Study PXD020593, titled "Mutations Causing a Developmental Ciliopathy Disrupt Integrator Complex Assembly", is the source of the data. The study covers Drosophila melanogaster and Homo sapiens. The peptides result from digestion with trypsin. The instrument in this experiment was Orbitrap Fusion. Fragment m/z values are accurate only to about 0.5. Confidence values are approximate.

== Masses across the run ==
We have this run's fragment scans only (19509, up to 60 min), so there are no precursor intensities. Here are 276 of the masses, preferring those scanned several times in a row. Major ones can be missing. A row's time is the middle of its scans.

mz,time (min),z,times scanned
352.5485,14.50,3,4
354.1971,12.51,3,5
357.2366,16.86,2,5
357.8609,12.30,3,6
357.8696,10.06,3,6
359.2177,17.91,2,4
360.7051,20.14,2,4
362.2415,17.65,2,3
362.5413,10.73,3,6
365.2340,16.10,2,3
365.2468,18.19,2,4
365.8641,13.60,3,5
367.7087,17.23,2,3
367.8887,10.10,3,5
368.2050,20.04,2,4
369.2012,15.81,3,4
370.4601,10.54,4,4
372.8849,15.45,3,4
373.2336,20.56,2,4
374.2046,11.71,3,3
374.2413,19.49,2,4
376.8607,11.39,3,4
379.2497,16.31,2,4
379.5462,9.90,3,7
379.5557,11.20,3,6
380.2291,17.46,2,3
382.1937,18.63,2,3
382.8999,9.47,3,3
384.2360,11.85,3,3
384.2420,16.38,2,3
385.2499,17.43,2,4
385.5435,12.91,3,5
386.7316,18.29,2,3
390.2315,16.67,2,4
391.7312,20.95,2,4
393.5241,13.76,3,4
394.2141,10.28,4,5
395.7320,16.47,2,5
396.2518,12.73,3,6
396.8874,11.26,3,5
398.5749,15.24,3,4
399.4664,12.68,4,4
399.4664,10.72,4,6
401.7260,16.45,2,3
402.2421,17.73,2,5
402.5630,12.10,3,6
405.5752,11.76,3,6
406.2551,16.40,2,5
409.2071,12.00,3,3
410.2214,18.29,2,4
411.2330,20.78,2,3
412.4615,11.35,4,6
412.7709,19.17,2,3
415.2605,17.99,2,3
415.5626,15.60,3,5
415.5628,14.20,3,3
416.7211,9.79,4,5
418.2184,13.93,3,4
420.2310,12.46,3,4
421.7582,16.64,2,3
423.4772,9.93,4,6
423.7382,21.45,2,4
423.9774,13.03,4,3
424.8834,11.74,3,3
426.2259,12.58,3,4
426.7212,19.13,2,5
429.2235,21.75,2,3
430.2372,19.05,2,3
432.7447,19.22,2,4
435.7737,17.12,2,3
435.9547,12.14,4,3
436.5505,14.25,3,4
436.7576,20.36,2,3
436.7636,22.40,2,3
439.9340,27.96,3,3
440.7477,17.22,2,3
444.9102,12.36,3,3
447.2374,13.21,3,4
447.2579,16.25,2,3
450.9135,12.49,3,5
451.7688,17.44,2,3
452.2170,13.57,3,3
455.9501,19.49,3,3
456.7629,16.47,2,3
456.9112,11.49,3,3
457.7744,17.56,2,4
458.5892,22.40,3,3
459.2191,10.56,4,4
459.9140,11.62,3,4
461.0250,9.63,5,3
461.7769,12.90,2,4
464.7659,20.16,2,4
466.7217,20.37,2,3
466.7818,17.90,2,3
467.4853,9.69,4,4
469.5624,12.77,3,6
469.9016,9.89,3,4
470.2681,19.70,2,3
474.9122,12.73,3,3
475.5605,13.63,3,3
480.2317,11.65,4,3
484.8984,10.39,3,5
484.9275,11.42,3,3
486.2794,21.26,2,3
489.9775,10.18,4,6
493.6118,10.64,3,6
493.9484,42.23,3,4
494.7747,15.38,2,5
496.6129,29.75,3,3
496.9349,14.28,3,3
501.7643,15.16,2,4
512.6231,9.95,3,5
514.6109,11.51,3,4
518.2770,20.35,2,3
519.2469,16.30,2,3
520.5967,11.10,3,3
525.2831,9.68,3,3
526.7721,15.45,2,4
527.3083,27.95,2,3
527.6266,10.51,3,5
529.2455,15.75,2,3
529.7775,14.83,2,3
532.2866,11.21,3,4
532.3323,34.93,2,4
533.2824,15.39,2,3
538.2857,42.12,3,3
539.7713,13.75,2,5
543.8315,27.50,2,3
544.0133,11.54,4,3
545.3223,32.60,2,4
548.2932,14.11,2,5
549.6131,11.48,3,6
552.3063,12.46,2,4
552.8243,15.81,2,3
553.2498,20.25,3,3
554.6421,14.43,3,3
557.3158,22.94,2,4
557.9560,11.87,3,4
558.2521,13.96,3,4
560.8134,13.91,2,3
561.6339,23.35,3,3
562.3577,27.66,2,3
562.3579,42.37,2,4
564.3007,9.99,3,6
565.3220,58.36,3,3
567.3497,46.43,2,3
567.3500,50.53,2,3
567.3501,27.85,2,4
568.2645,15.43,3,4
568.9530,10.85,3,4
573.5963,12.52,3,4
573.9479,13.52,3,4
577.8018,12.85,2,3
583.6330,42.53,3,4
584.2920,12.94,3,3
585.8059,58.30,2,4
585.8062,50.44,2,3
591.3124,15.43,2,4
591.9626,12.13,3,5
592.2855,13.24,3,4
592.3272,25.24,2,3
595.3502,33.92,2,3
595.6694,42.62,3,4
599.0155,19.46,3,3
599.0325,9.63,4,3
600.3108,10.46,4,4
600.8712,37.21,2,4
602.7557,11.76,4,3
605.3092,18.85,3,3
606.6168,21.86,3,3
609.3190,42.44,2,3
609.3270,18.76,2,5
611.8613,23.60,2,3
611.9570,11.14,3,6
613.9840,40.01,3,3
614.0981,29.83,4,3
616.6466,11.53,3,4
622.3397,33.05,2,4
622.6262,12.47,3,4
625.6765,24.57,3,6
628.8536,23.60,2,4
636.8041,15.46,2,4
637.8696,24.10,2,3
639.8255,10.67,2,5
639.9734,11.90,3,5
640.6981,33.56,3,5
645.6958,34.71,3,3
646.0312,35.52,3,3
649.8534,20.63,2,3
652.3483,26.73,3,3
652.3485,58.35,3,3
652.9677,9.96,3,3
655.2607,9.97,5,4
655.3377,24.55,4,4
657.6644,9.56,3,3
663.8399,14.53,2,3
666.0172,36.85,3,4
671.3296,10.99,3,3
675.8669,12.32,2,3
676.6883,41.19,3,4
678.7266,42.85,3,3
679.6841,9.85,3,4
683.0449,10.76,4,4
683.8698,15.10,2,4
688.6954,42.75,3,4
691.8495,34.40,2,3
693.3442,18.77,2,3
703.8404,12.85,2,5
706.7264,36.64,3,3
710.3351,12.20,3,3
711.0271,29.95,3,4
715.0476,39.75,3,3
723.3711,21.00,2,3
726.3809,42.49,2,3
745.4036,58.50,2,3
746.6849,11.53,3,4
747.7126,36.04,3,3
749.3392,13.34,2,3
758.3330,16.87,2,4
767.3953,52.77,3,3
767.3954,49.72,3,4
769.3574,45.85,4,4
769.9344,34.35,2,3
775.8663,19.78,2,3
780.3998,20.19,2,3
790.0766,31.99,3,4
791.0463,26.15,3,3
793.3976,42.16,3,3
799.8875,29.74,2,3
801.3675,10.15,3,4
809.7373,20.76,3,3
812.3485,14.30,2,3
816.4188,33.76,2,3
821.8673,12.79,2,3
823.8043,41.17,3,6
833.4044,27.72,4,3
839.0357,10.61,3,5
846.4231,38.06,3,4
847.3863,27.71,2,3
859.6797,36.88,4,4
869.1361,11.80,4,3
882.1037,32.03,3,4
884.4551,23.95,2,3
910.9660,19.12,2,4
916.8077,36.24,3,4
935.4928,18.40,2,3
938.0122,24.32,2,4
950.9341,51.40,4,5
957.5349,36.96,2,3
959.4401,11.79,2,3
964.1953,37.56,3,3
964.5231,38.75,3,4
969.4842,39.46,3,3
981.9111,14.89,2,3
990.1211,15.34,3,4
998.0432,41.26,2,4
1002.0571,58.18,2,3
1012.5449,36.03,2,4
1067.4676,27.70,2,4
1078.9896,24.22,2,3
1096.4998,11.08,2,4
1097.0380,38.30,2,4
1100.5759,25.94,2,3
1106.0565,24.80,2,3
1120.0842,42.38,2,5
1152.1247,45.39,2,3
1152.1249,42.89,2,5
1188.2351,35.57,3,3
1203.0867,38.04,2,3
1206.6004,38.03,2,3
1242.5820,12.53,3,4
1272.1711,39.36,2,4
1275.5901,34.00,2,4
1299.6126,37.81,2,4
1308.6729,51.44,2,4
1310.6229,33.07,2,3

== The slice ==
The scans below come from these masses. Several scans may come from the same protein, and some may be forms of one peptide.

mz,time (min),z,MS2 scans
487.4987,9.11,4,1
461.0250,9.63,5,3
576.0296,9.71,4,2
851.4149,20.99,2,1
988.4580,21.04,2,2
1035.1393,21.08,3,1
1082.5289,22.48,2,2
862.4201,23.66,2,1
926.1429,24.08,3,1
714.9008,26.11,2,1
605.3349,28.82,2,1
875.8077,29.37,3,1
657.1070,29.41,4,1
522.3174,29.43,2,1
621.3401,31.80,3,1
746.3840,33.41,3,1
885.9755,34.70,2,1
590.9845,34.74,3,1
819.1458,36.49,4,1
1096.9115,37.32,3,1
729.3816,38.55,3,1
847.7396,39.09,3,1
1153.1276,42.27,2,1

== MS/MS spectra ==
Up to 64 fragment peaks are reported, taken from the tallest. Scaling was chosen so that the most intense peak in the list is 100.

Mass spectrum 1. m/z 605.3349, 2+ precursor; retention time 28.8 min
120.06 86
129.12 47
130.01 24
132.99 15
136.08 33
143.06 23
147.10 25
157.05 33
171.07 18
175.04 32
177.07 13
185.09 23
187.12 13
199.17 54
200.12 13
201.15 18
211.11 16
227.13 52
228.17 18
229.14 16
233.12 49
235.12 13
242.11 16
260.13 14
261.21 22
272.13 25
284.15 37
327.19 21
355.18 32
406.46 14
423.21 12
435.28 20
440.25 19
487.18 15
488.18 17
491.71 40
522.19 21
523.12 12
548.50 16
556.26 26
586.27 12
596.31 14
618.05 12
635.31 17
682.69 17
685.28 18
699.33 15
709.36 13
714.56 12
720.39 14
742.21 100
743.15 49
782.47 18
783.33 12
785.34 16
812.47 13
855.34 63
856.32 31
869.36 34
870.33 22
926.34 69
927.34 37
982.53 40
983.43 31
Peak assignments:
- 175.04: y1 +R
- 556.26: y4 +YAF
- 685.28: y5 +E
- 742.21: y6 +G
- 855.34: y7 +L
- 926.34: y8 +A
- 171.07: b2 +GL
- 284.15: b3 +I
- 355.18: b4 +A
- 157.05: y1-H2O
- 143.06: a2
- 327.19: a4
- 440.25: a5
- 596.31: precursor-H2O++
- 120.06: imm F
- 136.08: imm Y
- 743.15: y6 isotope
- 856.32: y7 isotope
- 927.34: y8 isotope
Candidate: GLIALGEYAFR
Certainty: 0.99

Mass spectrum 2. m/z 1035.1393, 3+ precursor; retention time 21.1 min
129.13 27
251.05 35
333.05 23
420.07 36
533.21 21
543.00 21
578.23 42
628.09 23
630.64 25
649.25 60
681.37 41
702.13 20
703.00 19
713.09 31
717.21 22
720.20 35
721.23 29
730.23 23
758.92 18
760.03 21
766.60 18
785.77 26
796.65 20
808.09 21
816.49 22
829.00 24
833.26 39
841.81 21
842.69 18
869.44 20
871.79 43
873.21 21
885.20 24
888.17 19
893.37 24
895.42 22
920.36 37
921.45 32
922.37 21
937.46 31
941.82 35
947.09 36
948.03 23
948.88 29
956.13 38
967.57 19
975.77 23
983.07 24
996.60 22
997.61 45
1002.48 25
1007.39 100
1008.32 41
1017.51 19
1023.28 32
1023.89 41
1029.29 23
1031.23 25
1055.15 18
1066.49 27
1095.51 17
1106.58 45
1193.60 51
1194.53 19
Peak assignments:
- 333.05: y3 +SAR
- 420.07: y4 +S
- 578.23: y6 +SA
- 649.25: y7 +A
- 720.20: y8 +A
- 833.26: y9 +L
- 920.36: y10 +S
- 1007.39: y11 +S
- 1106.58: y12 +V
- 1193.60: y13 +S
- 871.79: y18++
- 533.21: b4
- 681.37: b12++
- 956.13: b17++
- 873.21: b16-H2O++
- 947.09: b8 or b17-H2O++
- 1029.29: precursor-H2O+++
- 1008.32: y11 isotope
- 1194.53: y13 isotope
Candidate: ESC(cam)RPTSENSNVSNSNFSVSSLAASASSAR
Certainty: 0.99

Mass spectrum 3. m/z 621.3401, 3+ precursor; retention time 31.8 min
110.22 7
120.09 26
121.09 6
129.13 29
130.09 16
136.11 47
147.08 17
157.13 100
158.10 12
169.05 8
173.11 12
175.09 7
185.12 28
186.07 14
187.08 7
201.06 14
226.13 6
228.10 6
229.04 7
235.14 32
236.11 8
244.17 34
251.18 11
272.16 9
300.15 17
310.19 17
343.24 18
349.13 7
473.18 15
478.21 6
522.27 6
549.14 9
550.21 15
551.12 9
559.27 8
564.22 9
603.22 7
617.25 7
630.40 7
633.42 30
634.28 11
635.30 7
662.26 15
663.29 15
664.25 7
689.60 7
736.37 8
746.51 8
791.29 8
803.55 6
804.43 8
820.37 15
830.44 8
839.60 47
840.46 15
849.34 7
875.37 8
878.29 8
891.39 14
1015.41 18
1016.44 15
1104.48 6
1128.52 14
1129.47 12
Peak assignments:
- 147.08: y1 +K
- 310.19: y2 +Y
- 473.18: y3 +Y
- 1015.41: y8
- 1128.52: y9 +L
- 633.42: y10++ +H
- 746.51: y12++ +LI
- 839.60: y14++ +AD
- 185.12: b2 +AI
- 830.44: y14-H2O++
- 157.13: a2
- 228.10: a3
- 136.11: imm Y
- 1129.47: y9 isotope
Candidate: AIADLIHLSVENIYYK
Certainty: 0.99

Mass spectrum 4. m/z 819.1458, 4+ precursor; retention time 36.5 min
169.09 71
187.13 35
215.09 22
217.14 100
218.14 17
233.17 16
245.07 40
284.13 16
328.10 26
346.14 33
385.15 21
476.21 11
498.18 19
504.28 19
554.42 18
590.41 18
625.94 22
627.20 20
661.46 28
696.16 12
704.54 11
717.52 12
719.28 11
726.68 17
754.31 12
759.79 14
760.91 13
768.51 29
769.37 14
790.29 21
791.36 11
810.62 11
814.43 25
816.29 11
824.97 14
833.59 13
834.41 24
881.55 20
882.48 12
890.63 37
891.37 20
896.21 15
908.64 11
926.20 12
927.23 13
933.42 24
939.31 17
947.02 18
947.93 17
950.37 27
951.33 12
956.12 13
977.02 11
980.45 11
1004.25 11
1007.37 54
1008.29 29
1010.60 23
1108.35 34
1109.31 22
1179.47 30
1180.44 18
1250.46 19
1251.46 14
Peak assignments:
- 284.13: y2 +HK
- 385.15: y3 +T
- 498.18: y4 +I
- 627.20: y5 +E
- 790.29: y6 +Y
- 950.37: y7 +C(cam)
- 1007.37: y8 +G
- 504.28: y8++
- 1108.35: y9 +T
- 1179.47: y10 +A
- 590.41: y10++
- 1250.46: y11 +A
- 625.94: y11++
- 980.45: y17++
- 939.31: y24+++
- 977.02: y25+++ +L
- 245.07: b2 +IM
- 346.14: b3 +T
- 816.29: b7
- 890.63: b15++
- 956.12: b16++ +M
- 328.10: b3-H2O
- 881.55: b15-H2O++
- 947.02: b16-H2O++
- 217.14: a2
- 791.36: y6 isotope
- 951.33: y7 isotope
- 1008.29: y8 isotope
- 1109.31: y9 isotope
- 1180.44: y10 isotope
- 1251.46: y11 isotope
Candidate: IMTLQDNEELQHVVEMIAATGC(cam)YEITHK
Certainty: 0.99

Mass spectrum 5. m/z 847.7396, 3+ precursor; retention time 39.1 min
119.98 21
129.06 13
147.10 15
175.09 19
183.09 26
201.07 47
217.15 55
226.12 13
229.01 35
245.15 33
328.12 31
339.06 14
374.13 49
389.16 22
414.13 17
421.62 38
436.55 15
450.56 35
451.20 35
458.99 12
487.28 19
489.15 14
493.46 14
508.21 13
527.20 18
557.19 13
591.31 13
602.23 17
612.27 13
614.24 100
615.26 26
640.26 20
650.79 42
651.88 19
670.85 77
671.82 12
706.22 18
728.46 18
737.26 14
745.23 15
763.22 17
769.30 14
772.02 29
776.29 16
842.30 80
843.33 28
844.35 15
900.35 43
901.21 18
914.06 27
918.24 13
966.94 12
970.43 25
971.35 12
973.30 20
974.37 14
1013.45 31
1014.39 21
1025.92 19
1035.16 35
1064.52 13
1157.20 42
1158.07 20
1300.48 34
Peak assignments:
- 147.10: y1 +K
- 389.16: y3 +LE
- 614.24: y5 +PQ
- 745.23: y6 +M
- 842.30: y7 +P
- 421.62: y7++
- 973.30: y8 +M
- 487.28: y8++
- 1300.48: y11 +PDD
- 650.79: y11++
- 914.06: y15++
- 970.43: y16++ +I
- 1035.16: y17++ +E
- 1157.20: y19++ +PF
- 229.01: b2 +ID
- 602.23: b5 +PFE
- 1013.45: b17++
- 129.06: y1-H2O
- 1025.92: y17-H2O++
- 612.27: b10-H2O++
- 201.07: a2
- 119.98: imm F
- 615.26: y5 isotope
- 843.33: y7 isotope
- 974.37: y8 isotope
Candidate: IDPFEIFEHLPDDMPMPQLEK
Certainty: 0.99

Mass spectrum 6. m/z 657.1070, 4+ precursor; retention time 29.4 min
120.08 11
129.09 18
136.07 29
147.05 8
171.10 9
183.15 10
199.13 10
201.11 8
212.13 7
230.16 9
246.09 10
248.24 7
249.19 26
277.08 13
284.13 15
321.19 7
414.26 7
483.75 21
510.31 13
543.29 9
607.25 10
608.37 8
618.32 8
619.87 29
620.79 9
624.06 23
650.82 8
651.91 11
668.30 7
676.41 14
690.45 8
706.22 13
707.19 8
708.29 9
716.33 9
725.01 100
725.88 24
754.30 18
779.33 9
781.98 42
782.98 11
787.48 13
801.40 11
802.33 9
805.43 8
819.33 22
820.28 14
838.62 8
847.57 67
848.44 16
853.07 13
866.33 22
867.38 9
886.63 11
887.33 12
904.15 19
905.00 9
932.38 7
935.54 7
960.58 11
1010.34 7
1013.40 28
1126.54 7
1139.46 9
Peak assignments:
- 147.05: y1 +K
- 321.19: y3 +SS
- 668.30: y6 +PLH
- 1010.34: y9 +SVR
- 1139.46: y10 +E
- 619.87: y11++ +V
- 676.41: y12++ +I
- 725.01: y13++ +P
- 483.75: y13+++
- 781.98: y14++ +N
- 847.57: y15++ +M
- 904.15: y16++ +I
- 960.58: y17++ +L
- 277.08: b2 +YL
- 706.22: b6
- 819.33: b7 +L
- 932.38: b8 +I
- 129.09: y1-H2O
- 838.62: y15-H2O++
- 801.40: b7-H2O
- 249.19: a2
- 136.07: imm Y
- 820.28: b7 isotope
Candidate: YLEATQLIMNPIVESVRPLHSSK
Certainty: 0.99

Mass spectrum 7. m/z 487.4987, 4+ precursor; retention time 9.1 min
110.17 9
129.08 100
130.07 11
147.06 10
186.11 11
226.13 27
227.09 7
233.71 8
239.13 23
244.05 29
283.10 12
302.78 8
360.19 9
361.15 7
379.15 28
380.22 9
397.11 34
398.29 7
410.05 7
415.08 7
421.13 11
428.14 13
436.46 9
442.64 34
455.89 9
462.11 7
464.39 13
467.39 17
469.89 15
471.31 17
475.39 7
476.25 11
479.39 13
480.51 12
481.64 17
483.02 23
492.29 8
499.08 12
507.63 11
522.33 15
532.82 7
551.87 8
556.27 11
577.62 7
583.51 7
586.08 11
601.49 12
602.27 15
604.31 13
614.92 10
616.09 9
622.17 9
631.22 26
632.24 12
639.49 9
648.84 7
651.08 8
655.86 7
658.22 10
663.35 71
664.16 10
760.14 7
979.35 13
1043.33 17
Peak assignments:
- 147.06: y1 +K
- 244.05: y2 +P
- 428.14: y4 +PS
- 499.08: y5 +A
- 556.27: y6 +G
- 1043.33: y10
- 522.33: y10++
- 586.08: y11++ +K
- 614.92: y12++ +G
- 663.35: y13++ +P
- 442.64: y13+++
- 397.11: b4
- 622.17: b6 +PK
- 360.19: b7++ +P
- 760.14: b15++
- 129.08: y1-H2O
- 379.15: b4-H2O
- 492.29: b10-H2O++
- 604.31: b6-H2O or y18+++
- 483.02: precursor-H2O++++
- 380.22: b4-H2O isotope
- 398.29: b4 isotope
Candidate: HTASPKPGKPNEM(ox)GAPSPK
Certainty: 0.99

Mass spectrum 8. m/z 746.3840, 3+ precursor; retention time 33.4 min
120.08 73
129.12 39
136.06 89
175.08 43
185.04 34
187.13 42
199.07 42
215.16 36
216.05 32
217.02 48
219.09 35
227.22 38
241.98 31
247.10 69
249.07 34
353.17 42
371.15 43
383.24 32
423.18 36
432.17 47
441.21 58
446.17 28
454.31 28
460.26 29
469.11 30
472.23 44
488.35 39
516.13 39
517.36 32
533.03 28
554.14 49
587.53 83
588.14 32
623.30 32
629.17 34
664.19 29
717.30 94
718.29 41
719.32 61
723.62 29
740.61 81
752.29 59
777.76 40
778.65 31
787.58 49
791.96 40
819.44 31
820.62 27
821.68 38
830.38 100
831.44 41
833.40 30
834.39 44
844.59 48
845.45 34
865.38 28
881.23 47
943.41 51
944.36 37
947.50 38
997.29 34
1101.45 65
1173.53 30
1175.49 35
Peak assignments:
- 175.08: y1 +R
- 441.21: y3 +HE
- 554.14: y4 +L
- 717.30: y5 +Y
- 830.38: y6 +L
- 943.41: y7 +L
- 1101.45: y9 +SA
- 723.62: y12++ +ALC(cam)
- 787.58: y13++ +Q
- 664.19: b6
- 533.03: b5-H2O
- 740.61: precursor-H2O+++
- 136.06: imm Y
- 718.29: y5 isotope
- 831.44: y6 isotope
- 944.36: y7 isotope
Candidate: QSATYIQALC(cam)SALLYLHER
Certainty: 0.99

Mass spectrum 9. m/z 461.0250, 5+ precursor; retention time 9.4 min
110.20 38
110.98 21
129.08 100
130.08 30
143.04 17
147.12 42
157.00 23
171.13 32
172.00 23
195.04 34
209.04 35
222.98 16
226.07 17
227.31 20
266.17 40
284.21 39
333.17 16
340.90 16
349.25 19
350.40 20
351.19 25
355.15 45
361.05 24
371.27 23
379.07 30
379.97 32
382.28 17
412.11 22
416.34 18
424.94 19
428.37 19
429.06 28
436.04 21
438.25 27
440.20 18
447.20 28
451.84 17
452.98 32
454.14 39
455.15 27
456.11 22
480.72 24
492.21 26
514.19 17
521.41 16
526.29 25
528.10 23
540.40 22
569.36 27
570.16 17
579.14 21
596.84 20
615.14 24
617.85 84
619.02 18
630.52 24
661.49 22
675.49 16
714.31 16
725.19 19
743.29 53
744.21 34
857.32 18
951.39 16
Peak assignments:
- 147.12: y1 +K
- 284.21: y2 +H
- 355.15: y3 +A
- 454.14: y4 +V
- 569.36: y5 +D
- 743.29: y7 +SS
- 379.97: y11+++
- 617.85: y12++ +P
- 661.49: y13++ +S
- 171.13: b2 +LG
- 514.19: b5 +NQT
- 447.20: b8++ +HQN
- 129.08: y1-H2O
- 266.17: y2-H2O
- 714.31: b14-H2O++
- 110.20: imm H
Candidate: LGNQTHQNSSPSGHISSDVAHK
Certainty: 0.99

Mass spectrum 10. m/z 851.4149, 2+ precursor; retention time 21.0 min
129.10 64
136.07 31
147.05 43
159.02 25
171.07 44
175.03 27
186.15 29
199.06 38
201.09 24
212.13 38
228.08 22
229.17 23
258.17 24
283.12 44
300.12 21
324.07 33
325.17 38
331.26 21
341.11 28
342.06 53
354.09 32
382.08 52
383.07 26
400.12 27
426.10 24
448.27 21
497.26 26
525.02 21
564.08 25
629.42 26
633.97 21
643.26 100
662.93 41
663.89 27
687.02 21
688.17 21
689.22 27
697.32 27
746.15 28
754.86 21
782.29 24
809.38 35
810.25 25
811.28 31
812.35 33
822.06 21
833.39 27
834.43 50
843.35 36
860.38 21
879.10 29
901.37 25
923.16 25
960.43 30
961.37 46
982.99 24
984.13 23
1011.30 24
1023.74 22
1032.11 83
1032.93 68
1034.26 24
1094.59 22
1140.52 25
Peak assignments:
- 147.05: y1 +K
- 331.26: y3 +AL
- 689.22: y7
- 860.38: y9 +NG
- 961.37: y10 +T
- 643.26: y13++ +PNI
- 229.17: b3 +GGN
- 129.10: y1-H2O
- 212.13: b3-NH3
- 400.12: b5-NH3
- 497.26: b6-NH3
- 201.09: a3
- 258.17: a4
Candidate: GGNGMPNITNGN(deam)TAAALK
Certainty: 0.45
Competing matches: GGNGMPNITN(deam)GNTAAALK, probability 0.35
Same sequence; the site is what is uncertain.

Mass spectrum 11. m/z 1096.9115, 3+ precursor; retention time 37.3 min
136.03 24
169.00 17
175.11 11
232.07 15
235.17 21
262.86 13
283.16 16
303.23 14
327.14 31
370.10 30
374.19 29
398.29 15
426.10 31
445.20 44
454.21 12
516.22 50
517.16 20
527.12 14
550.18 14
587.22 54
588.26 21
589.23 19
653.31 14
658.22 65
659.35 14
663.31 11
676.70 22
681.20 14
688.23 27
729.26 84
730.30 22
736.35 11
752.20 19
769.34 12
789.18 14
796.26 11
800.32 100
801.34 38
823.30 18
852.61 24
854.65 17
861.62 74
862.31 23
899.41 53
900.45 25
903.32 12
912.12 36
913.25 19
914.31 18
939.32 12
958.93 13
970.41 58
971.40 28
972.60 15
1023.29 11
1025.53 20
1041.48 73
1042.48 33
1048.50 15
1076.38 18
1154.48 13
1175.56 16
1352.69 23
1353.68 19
Peak assignments:
- 175.11: y1 +R
- 232.07: y2 +G
- 303.23: y3 +A
- 374.19: y4 +A
- 445.20: y5 +A
- 516.22: y6 +A
- 587.22: y7 +A
- 658.22: y8 +A
- 729.26: y9 +A
- 800.32: y10 +A
- 899.41: y11 +V
- 970.41: y12 +A
- 1041.48: y13 +A
- 1154.48: y14 +I
- 1352.69: y16 +PT
- 861.62: y20++
- 912.12: y21++ +T
- 688.23: b7
- 789.18: b8 +T
- 1076.38: b11 +SSL
- 1175.56: b12 +V
- 1048.50: a11 or y23-H2O++
- 136.03: imm Y
- 517.16: y6 isotope
- 588.26: y7 isotope
- 659.35: y8 isotope
- 730.30: y9 isotope
- 801.34: y10 isotope
- 900.45: y11 isotope
- 971.40: y12 isotope
- 1042.48: y13 isotope
- 1353.68: y16 isotope
Candidate: YVPSAAVTSSLVQYTPANSPTIAAVAAAAAAAAGR
Certainty: 0.99

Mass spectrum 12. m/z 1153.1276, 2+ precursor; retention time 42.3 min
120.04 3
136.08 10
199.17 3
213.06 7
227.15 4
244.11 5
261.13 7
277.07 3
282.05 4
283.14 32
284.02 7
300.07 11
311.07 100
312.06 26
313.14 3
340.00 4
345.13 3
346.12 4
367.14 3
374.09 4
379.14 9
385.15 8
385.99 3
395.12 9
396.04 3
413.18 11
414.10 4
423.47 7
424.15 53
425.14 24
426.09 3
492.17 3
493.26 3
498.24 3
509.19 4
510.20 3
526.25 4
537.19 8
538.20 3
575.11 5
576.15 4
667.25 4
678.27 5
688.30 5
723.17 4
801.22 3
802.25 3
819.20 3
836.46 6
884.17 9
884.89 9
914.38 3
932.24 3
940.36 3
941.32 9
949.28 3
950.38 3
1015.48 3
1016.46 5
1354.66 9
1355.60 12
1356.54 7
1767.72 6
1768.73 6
Peak assignments:
- 261.13: y2 +NK
- 509.19: y4 +FT
- 950.38: y8
- 1355.60: b11
- 244.11: y2-NH3
- 345.13: y3-NH3
- 492.17: y4-NH3
- 283.14: b3-H2O
- 120.04: imm F
- 136.08: imm Y
- 1356.54: b11 isotope
Candidate: AQTIRQIHMLYAKELFTNK
Certainty: 0.60

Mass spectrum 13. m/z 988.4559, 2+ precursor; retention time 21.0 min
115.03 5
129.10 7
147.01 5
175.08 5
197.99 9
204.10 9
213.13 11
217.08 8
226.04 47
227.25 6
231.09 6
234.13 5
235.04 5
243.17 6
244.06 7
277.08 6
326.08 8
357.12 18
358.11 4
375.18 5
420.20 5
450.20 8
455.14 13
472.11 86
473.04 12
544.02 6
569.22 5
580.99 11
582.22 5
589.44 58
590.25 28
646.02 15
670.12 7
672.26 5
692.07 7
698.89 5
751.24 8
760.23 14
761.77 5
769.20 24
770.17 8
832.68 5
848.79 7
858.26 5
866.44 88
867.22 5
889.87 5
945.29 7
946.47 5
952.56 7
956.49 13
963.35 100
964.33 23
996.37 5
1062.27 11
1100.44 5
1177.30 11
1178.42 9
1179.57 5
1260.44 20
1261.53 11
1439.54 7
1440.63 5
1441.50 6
Peak assignments:
- 147.01: y1 +K
- 204.10: y2 +G
- 420.20: y4 +TD
- 692.07: y7 +SNA
- 866.44: y9 +SS
- 963.35: y10 +P
- 1062.27: y11 +V
- 1260.44: y13 +PT
- 129.10: y1-H2O
- 945.29: y10-H2O
- 996.37: b9-NH3
- 217.08: a2
- 964.33: y10 isotope
- 1261.53: y13 isotope
Candidate: MIPQMDPTVPSSSNATDGK
Certainty: 0.99

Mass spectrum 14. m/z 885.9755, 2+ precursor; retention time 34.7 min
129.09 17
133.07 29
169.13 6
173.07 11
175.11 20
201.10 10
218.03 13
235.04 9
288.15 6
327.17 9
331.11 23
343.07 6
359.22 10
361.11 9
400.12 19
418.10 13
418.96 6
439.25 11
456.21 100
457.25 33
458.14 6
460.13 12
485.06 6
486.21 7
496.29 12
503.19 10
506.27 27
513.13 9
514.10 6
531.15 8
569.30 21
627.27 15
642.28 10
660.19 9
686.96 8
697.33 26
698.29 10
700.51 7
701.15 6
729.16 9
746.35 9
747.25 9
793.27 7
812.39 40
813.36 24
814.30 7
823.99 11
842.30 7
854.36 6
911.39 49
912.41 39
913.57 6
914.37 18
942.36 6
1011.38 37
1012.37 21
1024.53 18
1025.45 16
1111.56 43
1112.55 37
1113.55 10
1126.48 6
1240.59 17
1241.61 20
Peak assignments:
- 175.11: y1 +R
- 288.15: y2 +I
- 359.22: y3 +A
- 456.21: y4 +P
- 569.30: y5 +I
- 697.33: y6 +Q
- 812.39: y7 +D
- 911.39: y8 +V
- 1024.53: y9 +L
- 1111.56: y10 +S
- 1240.59: y11 +E
- 201.10: b2 +SL
- 361.11: b3 +C(cam)
- 418.10: b4 +G
- 531.15: b5 +L
- 660.19: b6 +E
- 747.25: b7 +S
- 439.25: y4-NH3
- 343.07: b3-H2O
- 400.12: b4-H2O
- 513.13: b5-H2O
- 642.28: b6-H2O
- 729.16: b7-H2O
- 842.30: b8-H2O
- 942.36: b9-NH3
- 173.07: a2
- 503.19: a5
- 457.25: y4 isotope
- 698.29: y6 isotope
- 813.36: y7 isotope
- 1112.55: y10 isotope
Candidate: SLC(cam)GLESLVDQIPAIR
Certainty: 0.99

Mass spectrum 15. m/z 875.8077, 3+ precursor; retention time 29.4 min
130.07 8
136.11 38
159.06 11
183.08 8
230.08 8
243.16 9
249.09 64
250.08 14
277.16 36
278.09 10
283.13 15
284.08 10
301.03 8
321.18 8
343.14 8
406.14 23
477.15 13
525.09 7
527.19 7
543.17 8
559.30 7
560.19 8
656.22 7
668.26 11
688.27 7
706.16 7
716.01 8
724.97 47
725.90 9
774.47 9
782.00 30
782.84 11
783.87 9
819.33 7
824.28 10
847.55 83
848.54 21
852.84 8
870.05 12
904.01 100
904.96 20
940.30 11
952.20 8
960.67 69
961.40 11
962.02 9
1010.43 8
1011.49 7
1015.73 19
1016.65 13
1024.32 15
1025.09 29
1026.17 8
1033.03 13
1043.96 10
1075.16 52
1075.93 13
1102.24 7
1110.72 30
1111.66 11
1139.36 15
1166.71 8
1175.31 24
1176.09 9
Same neutral mass as scan 6, at another charge and at about the same time. The peaks in common include that scan's y6, y9, y10, y13++, y14++, y15++, y16++ and y17++.
Peak assignments:
- 321.18: y3 +SSK
- 668.26: y6 +PLH
- 824.28: y7 +R
- 1010.43: y9 +SV
- 1139.36: y10 +E
- 724.97: y13++ +PIV
- 782.00: y14++ +N
- 847.55: y15++ +M
- 904.01: y16++ +I
- 960.67: y17++ +L
- 1024.32: y18++ +Q
- 1075.16: y19++ +T
- 1110.72: y20++ +A
- 1175.31: y21++ +E
- 277.16: b2 +YL
- 406.14: b3 +E
- 477.15: b4 +A
- 706.16: b6 +TQ
- 819.33: b7 +L
- 130.07: y1-NH3
- 716.01: y13-H2O++
- 1015.73: y18-H2O++
- 560.19: b5-H2O
- 688.27: b6-H2O
- 249.09: a2
- 870.05: precursor-H2O+++
- 136.11: imm Y
Candidate: YLEATQLIMNPIVESVRPLHSSK
Certainty: 0.99

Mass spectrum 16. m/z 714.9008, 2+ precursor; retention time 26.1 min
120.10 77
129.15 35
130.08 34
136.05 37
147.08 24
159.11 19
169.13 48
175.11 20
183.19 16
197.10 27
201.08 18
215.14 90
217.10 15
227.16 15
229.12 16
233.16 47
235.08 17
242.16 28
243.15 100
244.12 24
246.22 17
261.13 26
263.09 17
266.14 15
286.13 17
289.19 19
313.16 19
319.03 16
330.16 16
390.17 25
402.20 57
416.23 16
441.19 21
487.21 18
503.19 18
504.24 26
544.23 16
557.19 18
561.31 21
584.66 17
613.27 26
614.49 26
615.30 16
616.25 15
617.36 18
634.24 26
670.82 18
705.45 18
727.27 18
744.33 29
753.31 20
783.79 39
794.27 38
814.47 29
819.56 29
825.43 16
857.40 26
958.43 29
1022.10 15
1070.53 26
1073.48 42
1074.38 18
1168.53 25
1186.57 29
Peak assignments:
- 147.08: y1 +K
- 246.22: y2 +V
- 416.23: y4 +GI
- 487.21: y5 +A
- 616.25: y6 +E
- 744.33: y7 +Q
- 857.40: y8 +L
- 958.43: y9 +T
- 1073.48: y10 +D
- 1186.57: y11 +I
- 243.15: b2 +LE
- 1070.53: b10
- 129.15: y1-H2O
- 229.12: y2-NH3
- 727.27: y7-NH3
- 1168.53: y11-H2O
- 215.14: a2
- 544.23: a5
- 1074.38: y10 isotope
Candidate: LEIDTLQEAGIVK
Certainty: 0.99

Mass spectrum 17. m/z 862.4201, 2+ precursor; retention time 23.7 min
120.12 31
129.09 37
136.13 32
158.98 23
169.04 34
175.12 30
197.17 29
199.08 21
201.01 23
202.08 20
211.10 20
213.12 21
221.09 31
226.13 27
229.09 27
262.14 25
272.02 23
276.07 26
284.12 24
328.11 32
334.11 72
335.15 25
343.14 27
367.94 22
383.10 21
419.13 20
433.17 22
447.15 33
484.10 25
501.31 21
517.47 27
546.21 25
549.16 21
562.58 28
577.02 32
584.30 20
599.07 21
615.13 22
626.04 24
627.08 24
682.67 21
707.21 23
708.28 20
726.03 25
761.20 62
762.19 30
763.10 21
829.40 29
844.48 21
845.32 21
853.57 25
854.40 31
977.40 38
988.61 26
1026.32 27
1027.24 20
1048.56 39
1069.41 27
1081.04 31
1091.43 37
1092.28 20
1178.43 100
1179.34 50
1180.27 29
Peak assignments:
- 175.12: y1 +R
- 262.14: y2 +S
- 761.20: y6
- 977.40: y8 +DT
- 1091.43: y9 +N
- 1178.43: y10 +S
- 221.09: b2 +YG
- 334.11: b3 +I
- 447.15: b4 +L
- 419.13: a4
- 546.21: b5 or y9++
- 845.32: b8-NH3 or y7-NH3
- 853.57: precursor-H2O++
- 854.40: precursor-NH3++
- 762.19: y6 isotope
- 1092.28: y9 isotope
- 1179.34: y10 isotope
Candidate: YGILVSNDTPEC(cam)LSR
Certainty: 0.99

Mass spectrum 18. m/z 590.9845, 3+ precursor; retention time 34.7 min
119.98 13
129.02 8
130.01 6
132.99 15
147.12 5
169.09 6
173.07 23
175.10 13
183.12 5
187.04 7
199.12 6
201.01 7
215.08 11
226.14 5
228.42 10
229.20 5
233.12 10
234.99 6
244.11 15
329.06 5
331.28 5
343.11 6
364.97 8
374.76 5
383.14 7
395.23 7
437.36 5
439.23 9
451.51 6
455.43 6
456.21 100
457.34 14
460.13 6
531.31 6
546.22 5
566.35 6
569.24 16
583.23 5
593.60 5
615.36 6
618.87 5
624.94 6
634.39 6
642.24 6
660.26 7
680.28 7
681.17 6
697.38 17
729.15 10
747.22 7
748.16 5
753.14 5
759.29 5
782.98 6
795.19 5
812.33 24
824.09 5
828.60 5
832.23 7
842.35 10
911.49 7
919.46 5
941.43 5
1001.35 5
The same neutral mass as scan 14, in a different charge state and at about the same time. Shared peaks include that scan's b6, b7, y1, y4, y5, y6, y7 and y8.
Peak assignments:
- 175.10: y1 +R
- 456.21: y4 +PAI
- 569.24: y5 +I
- 697.38: y6 +Q
- 812.33: y7 +D
- 911.49: y8 +V
- 201.01: b2 +SL
- 531.31: b5 +C(cam)GL
- 660.26: b6 +E
- 747.22: b7 +S
- 439.23: y4-NH3
- 183.12: b2-H2O
- 343.11: b3-H2O
- 642.24: b6-H2O
- 941.43: b9-H2O
- 173.07: a2
- 842.35: y15++ or b8-H2O
- 457.34: y4 isotope
Candidate: SLC(cam)GLESLVDQIPAIR
Certainty: 0.99

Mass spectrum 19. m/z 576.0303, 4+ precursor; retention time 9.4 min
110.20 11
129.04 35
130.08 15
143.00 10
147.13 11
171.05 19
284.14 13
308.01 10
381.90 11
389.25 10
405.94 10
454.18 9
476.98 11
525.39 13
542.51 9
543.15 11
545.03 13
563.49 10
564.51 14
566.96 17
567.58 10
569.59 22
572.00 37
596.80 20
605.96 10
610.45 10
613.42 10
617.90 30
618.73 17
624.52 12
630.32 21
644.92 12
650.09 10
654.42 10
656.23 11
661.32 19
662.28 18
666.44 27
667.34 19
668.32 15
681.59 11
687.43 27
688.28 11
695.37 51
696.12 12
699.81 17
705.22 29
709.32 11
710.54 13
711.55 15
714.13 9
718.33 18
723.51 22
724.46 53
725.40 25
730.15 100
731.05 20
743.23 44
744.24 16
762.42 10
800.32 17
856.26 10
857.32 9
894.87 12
Same neutral mass as scan 9, at another charge and at about the same time. The peaks in common include that scan's b2, y1, y2, y4, y7 and y13++.
Peak assignments:
- 147.13: y1 +K
- 284.14: y2 +H
- 454.18: y4 +VA
- 656.23: y6 +SD
- 743.23: y7 +S
- 856.26: y8 +I
- 661.32: y13++
- 730.15: y21+++
- 171.05: b2 +LG
- 723.51: b14++
- 129.04: y1-H2O
- 110.20: imm H
- 744.24: y7 isotope
Candidate: LGNQTHQNSSPSGHISSDVAHK
Certainty: 0.99

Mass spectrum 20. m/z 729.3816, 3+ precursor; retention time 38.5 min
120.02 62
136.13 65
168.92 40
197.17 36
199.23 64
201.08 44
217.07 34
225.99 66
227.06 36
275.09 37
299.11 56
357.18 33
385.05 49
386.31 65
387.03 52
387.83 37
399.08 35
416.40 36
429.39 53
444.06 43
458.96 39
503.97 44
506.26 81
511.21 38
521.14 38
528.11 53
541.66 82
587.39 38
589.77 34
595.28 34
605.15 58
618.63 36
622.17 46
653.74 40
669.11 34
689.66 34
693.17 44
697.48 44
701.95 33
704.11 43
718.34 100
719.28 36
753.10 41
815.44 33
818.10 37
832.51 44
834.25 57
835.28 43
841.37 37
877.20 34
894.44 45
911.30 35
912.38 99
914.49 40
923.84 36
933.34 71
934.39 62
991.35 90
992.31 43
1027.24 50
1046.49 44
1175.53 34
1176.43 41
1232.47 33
Peak assignments:
- 275.09: y2 +QK
- 605.15: y5 +MAQ
- 718.34: y6 +L
- 991.35: y8 +C(cam)L
- 1175.53: y10 +AI
- 385.05: b4
- 841.37: b8
- 912.38: b9 +A
- 506.26: b10++ +V
- 541.66: b11++ +A
- 719.28: y6 isotope
- 992.31: y8 isotope
Candidate: EALANNDLAVAIC(cam)LLMAQQK
Certainty: 0.99

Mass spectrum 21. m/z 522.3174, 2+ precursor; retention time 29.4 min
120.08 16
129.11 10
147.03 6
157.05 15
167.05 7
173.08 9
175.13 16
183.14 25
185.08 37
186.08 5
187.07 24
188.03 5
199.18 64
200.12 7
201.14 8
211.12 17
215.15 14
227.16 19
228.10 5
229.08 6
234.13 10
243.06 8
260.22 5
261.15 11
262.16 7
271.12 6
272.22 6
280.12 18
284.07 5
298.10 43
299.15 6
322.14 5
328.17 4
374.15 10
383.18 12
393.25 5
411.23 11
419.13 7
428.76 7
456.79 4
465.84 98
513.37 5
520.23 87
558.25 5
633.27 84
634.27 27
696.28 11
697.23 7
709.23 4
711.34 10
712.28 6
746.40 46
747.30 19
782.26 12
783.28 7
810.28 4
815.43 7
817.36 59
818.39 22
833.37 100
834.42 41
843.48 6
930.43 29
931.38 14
Peak assignments:
- 175.13: y1 +R
- 419.13: y3 +ML
- 520.23: y4 +T
- 633.27: y5 +I
- 746.40: y6 +I
- 374.15: y6++
- 833.37: y7 +S
- 930.43: y8 +P
- 465.84: y8++
- 211.12: b2 +LP
- 298.10: b3 +S
- 411.23: b4 +I
- 157.05: y1-H2O
- 271.12: y2-NH3
- 815.43: y7-H2O
- 280.12: b3-H2O
- 393.25: b4-H2O
- 183.14: a2
- 383.18: a4
- 513.37: precursor-H2O++
- 634.27: y5 isotope
- 747.30: y6 isotope
- 834.42: y7 isotope
- 931.38: y8 isotope
Candidate: LPSIITMLR
Certainty: 0.99

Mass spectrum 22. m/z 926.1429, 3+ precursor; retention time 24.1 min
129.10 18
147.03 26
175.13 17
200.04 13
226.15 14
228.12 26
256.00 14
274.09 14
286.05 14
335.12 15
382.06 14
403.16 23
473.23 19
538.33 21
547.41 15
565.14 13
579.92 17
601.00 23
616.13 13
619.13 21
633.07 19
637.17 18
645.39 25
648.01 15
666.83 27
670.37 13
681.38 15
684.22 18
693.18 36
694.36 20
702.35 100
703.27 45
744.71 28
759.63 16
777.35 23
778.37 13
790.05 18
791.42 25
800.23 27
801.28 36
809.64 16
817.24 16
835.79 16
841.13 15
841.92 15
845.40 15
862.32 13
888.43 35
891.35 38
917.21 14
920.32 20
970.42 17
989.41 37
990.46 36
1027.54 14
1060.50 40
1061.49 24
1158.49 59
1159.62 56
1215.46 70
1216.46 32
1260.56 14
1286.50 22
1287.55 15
Peak assignments:
- 147.03: y1 +K
- 473.23: y5
- 645.39: y7 +TA
- 702.35: y8 +G
- 801.28: y9 +V
- 888.43: y10 +S
- 989.41: y11 +T
- 1060.50: y12 +A
- 1260.56: y14 +TV
- 286.05: b2 +ER
- 666.83: b13++
- 809.64: b16++ +ALT
- 129.10: y1-H2O
- 228.12: y2-H2O
- 693.18: b14-H2O++
- 920.32: precursor-H2O+++
- 703.27: y8 isotope
- 1061.49: y12 isotope
Candidate: EREQGSGNTTSANALTVATSVGTAGGLVK
Certainty: 0.90

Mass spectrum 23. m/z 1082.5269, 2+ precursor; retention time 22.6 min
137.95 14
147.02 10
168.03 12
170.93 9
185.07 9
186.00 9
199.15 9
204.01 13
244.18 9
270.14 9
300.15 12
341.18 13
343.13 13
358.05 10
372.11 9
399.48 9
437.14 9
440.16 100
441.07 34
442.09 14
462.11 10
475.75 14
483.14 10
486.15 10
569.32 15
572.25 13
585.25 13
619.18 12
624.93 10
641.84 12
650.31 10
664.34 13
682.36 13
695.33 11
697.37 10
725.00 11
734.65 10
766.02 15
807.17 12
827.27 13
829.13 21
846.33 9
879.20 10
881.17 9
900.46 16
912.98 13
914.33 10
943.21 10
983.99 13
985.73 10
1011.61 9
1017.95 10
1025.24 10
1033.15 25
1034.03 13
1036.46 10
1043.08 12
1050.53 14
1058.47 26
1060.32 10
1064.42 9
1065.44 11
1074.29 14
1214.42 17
Peak assignments:
- 343.13: y3 +PVK
- 440.16: y4 +P
- 569.32: y5 +E
- 682.36: y6 +I
- 900.46: y8 +AF
- 1058.47: y10 +TG
- 879.20: b10
- 664.34: y6-H2O
- 372.11: b4-H2O
- 147.02: y1 or a2
- 441.07: y4 isotope
Candidate: SSQSSNSGSGAGVTGAFIEPPVK
Certainty: 0.90

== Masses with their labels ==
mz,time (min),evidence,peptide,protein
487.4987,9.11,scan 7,HTASPKPGKPNEM(ox)GAPSPK,ear
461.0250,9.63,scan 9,LGNQTHQNSSPSGHISSDVAHK,Tdg
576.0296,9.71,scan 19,LGNQTHQNSSPSGHISSDVAHK,Tdg
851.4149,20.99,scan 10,GGNGMPNITNGN(deam)TAAALK (only a guess),"tral, if the peptide is right"
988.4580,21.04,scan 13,MIPQMDPTVPSSSNATDGK,Tdg
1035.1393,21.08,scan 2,ESC(cam)RPTSENSNVSNSNFSVSSLAASASSAR,Tdg
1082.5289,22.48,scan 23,SSQSSNSGSGAGVTGAFIEPPVK,ear
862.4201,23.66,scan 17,YGILVSNDTPEC(cam)LSR,Tdg
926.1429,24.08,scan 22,EREQGSGNTTSANALTVATSVGTAGGLVK,ear
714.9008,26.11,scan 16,LEIDTLQEAGIVK,tho2
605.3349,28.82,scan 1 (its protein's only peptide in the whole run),GLIALGEYAFR,Saf6 (rests on one peptide)
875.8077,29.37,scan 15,YLEATQLIMNPIVESVRPLHSSK,tho2
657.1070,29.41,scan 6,YLEATQLIMNPIVESVRPLHSSK,tho2
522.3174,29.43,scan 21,LPSIITMLR,tho2
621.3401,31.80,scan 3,AIADLIHLSVENIYYK,tho2
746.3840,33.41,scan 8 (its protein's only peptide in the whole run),QSATYIQALC(cam)SALLYLHER,aurA (rests on one peptide)
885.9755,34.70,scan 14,SLC(cam)GLESLVDQIPAIR,Tdg
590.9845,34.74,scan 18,SLC(cam)GLESLVDQIPAIR,Tdg
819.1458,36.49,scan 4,IMTLQDNEELQHVVEMIAATGC(cam)YEITHK,ear
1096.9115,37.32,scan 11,YVPSAAVTSSLVQYTPANSPTIAAVAAAAAAAAGR,mahe
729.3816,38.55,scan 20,EALANNDLAVAIC(cam)LLMAQQK,tho2
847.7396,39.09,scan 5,IDPFEIFEHLPDDMPMPQLEK,Vps39
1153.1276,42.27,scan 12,AQTIRQIHMLYAKELFTNK (uncertain),"Vps39, if the peptide is right"

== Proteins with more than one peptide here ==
- Scans 2, 9, 13, 14, 17, 18 and 19: 5 peptides of G/T mismatch-specific thymine DNA glycosylase (Tdg, Q9V4D8, Drosophila melanogaster). These scans cover residues 668-682, 1027-1045, 1419-1456 and 1516-1545 of its 1738 residues.
- Scans 3, 6, 15, 16, 20 and 21: 5 peptides of THO complex subunit 2 (tho2, E2QCS8, Drosophila melanogaster). These scans cover residues 187-199, 438-453, 792-811, 859-867 and 914-936 of its 1642 residues.
- Scans 4, 7, 22 and 23: 4 peptides of ENL/AF9-related, isoform B (ear, A0A0B4KG69, Drosophila melanogaster). These scans cover residues 310-357, 750-772 and 878-905 of its 945 residues.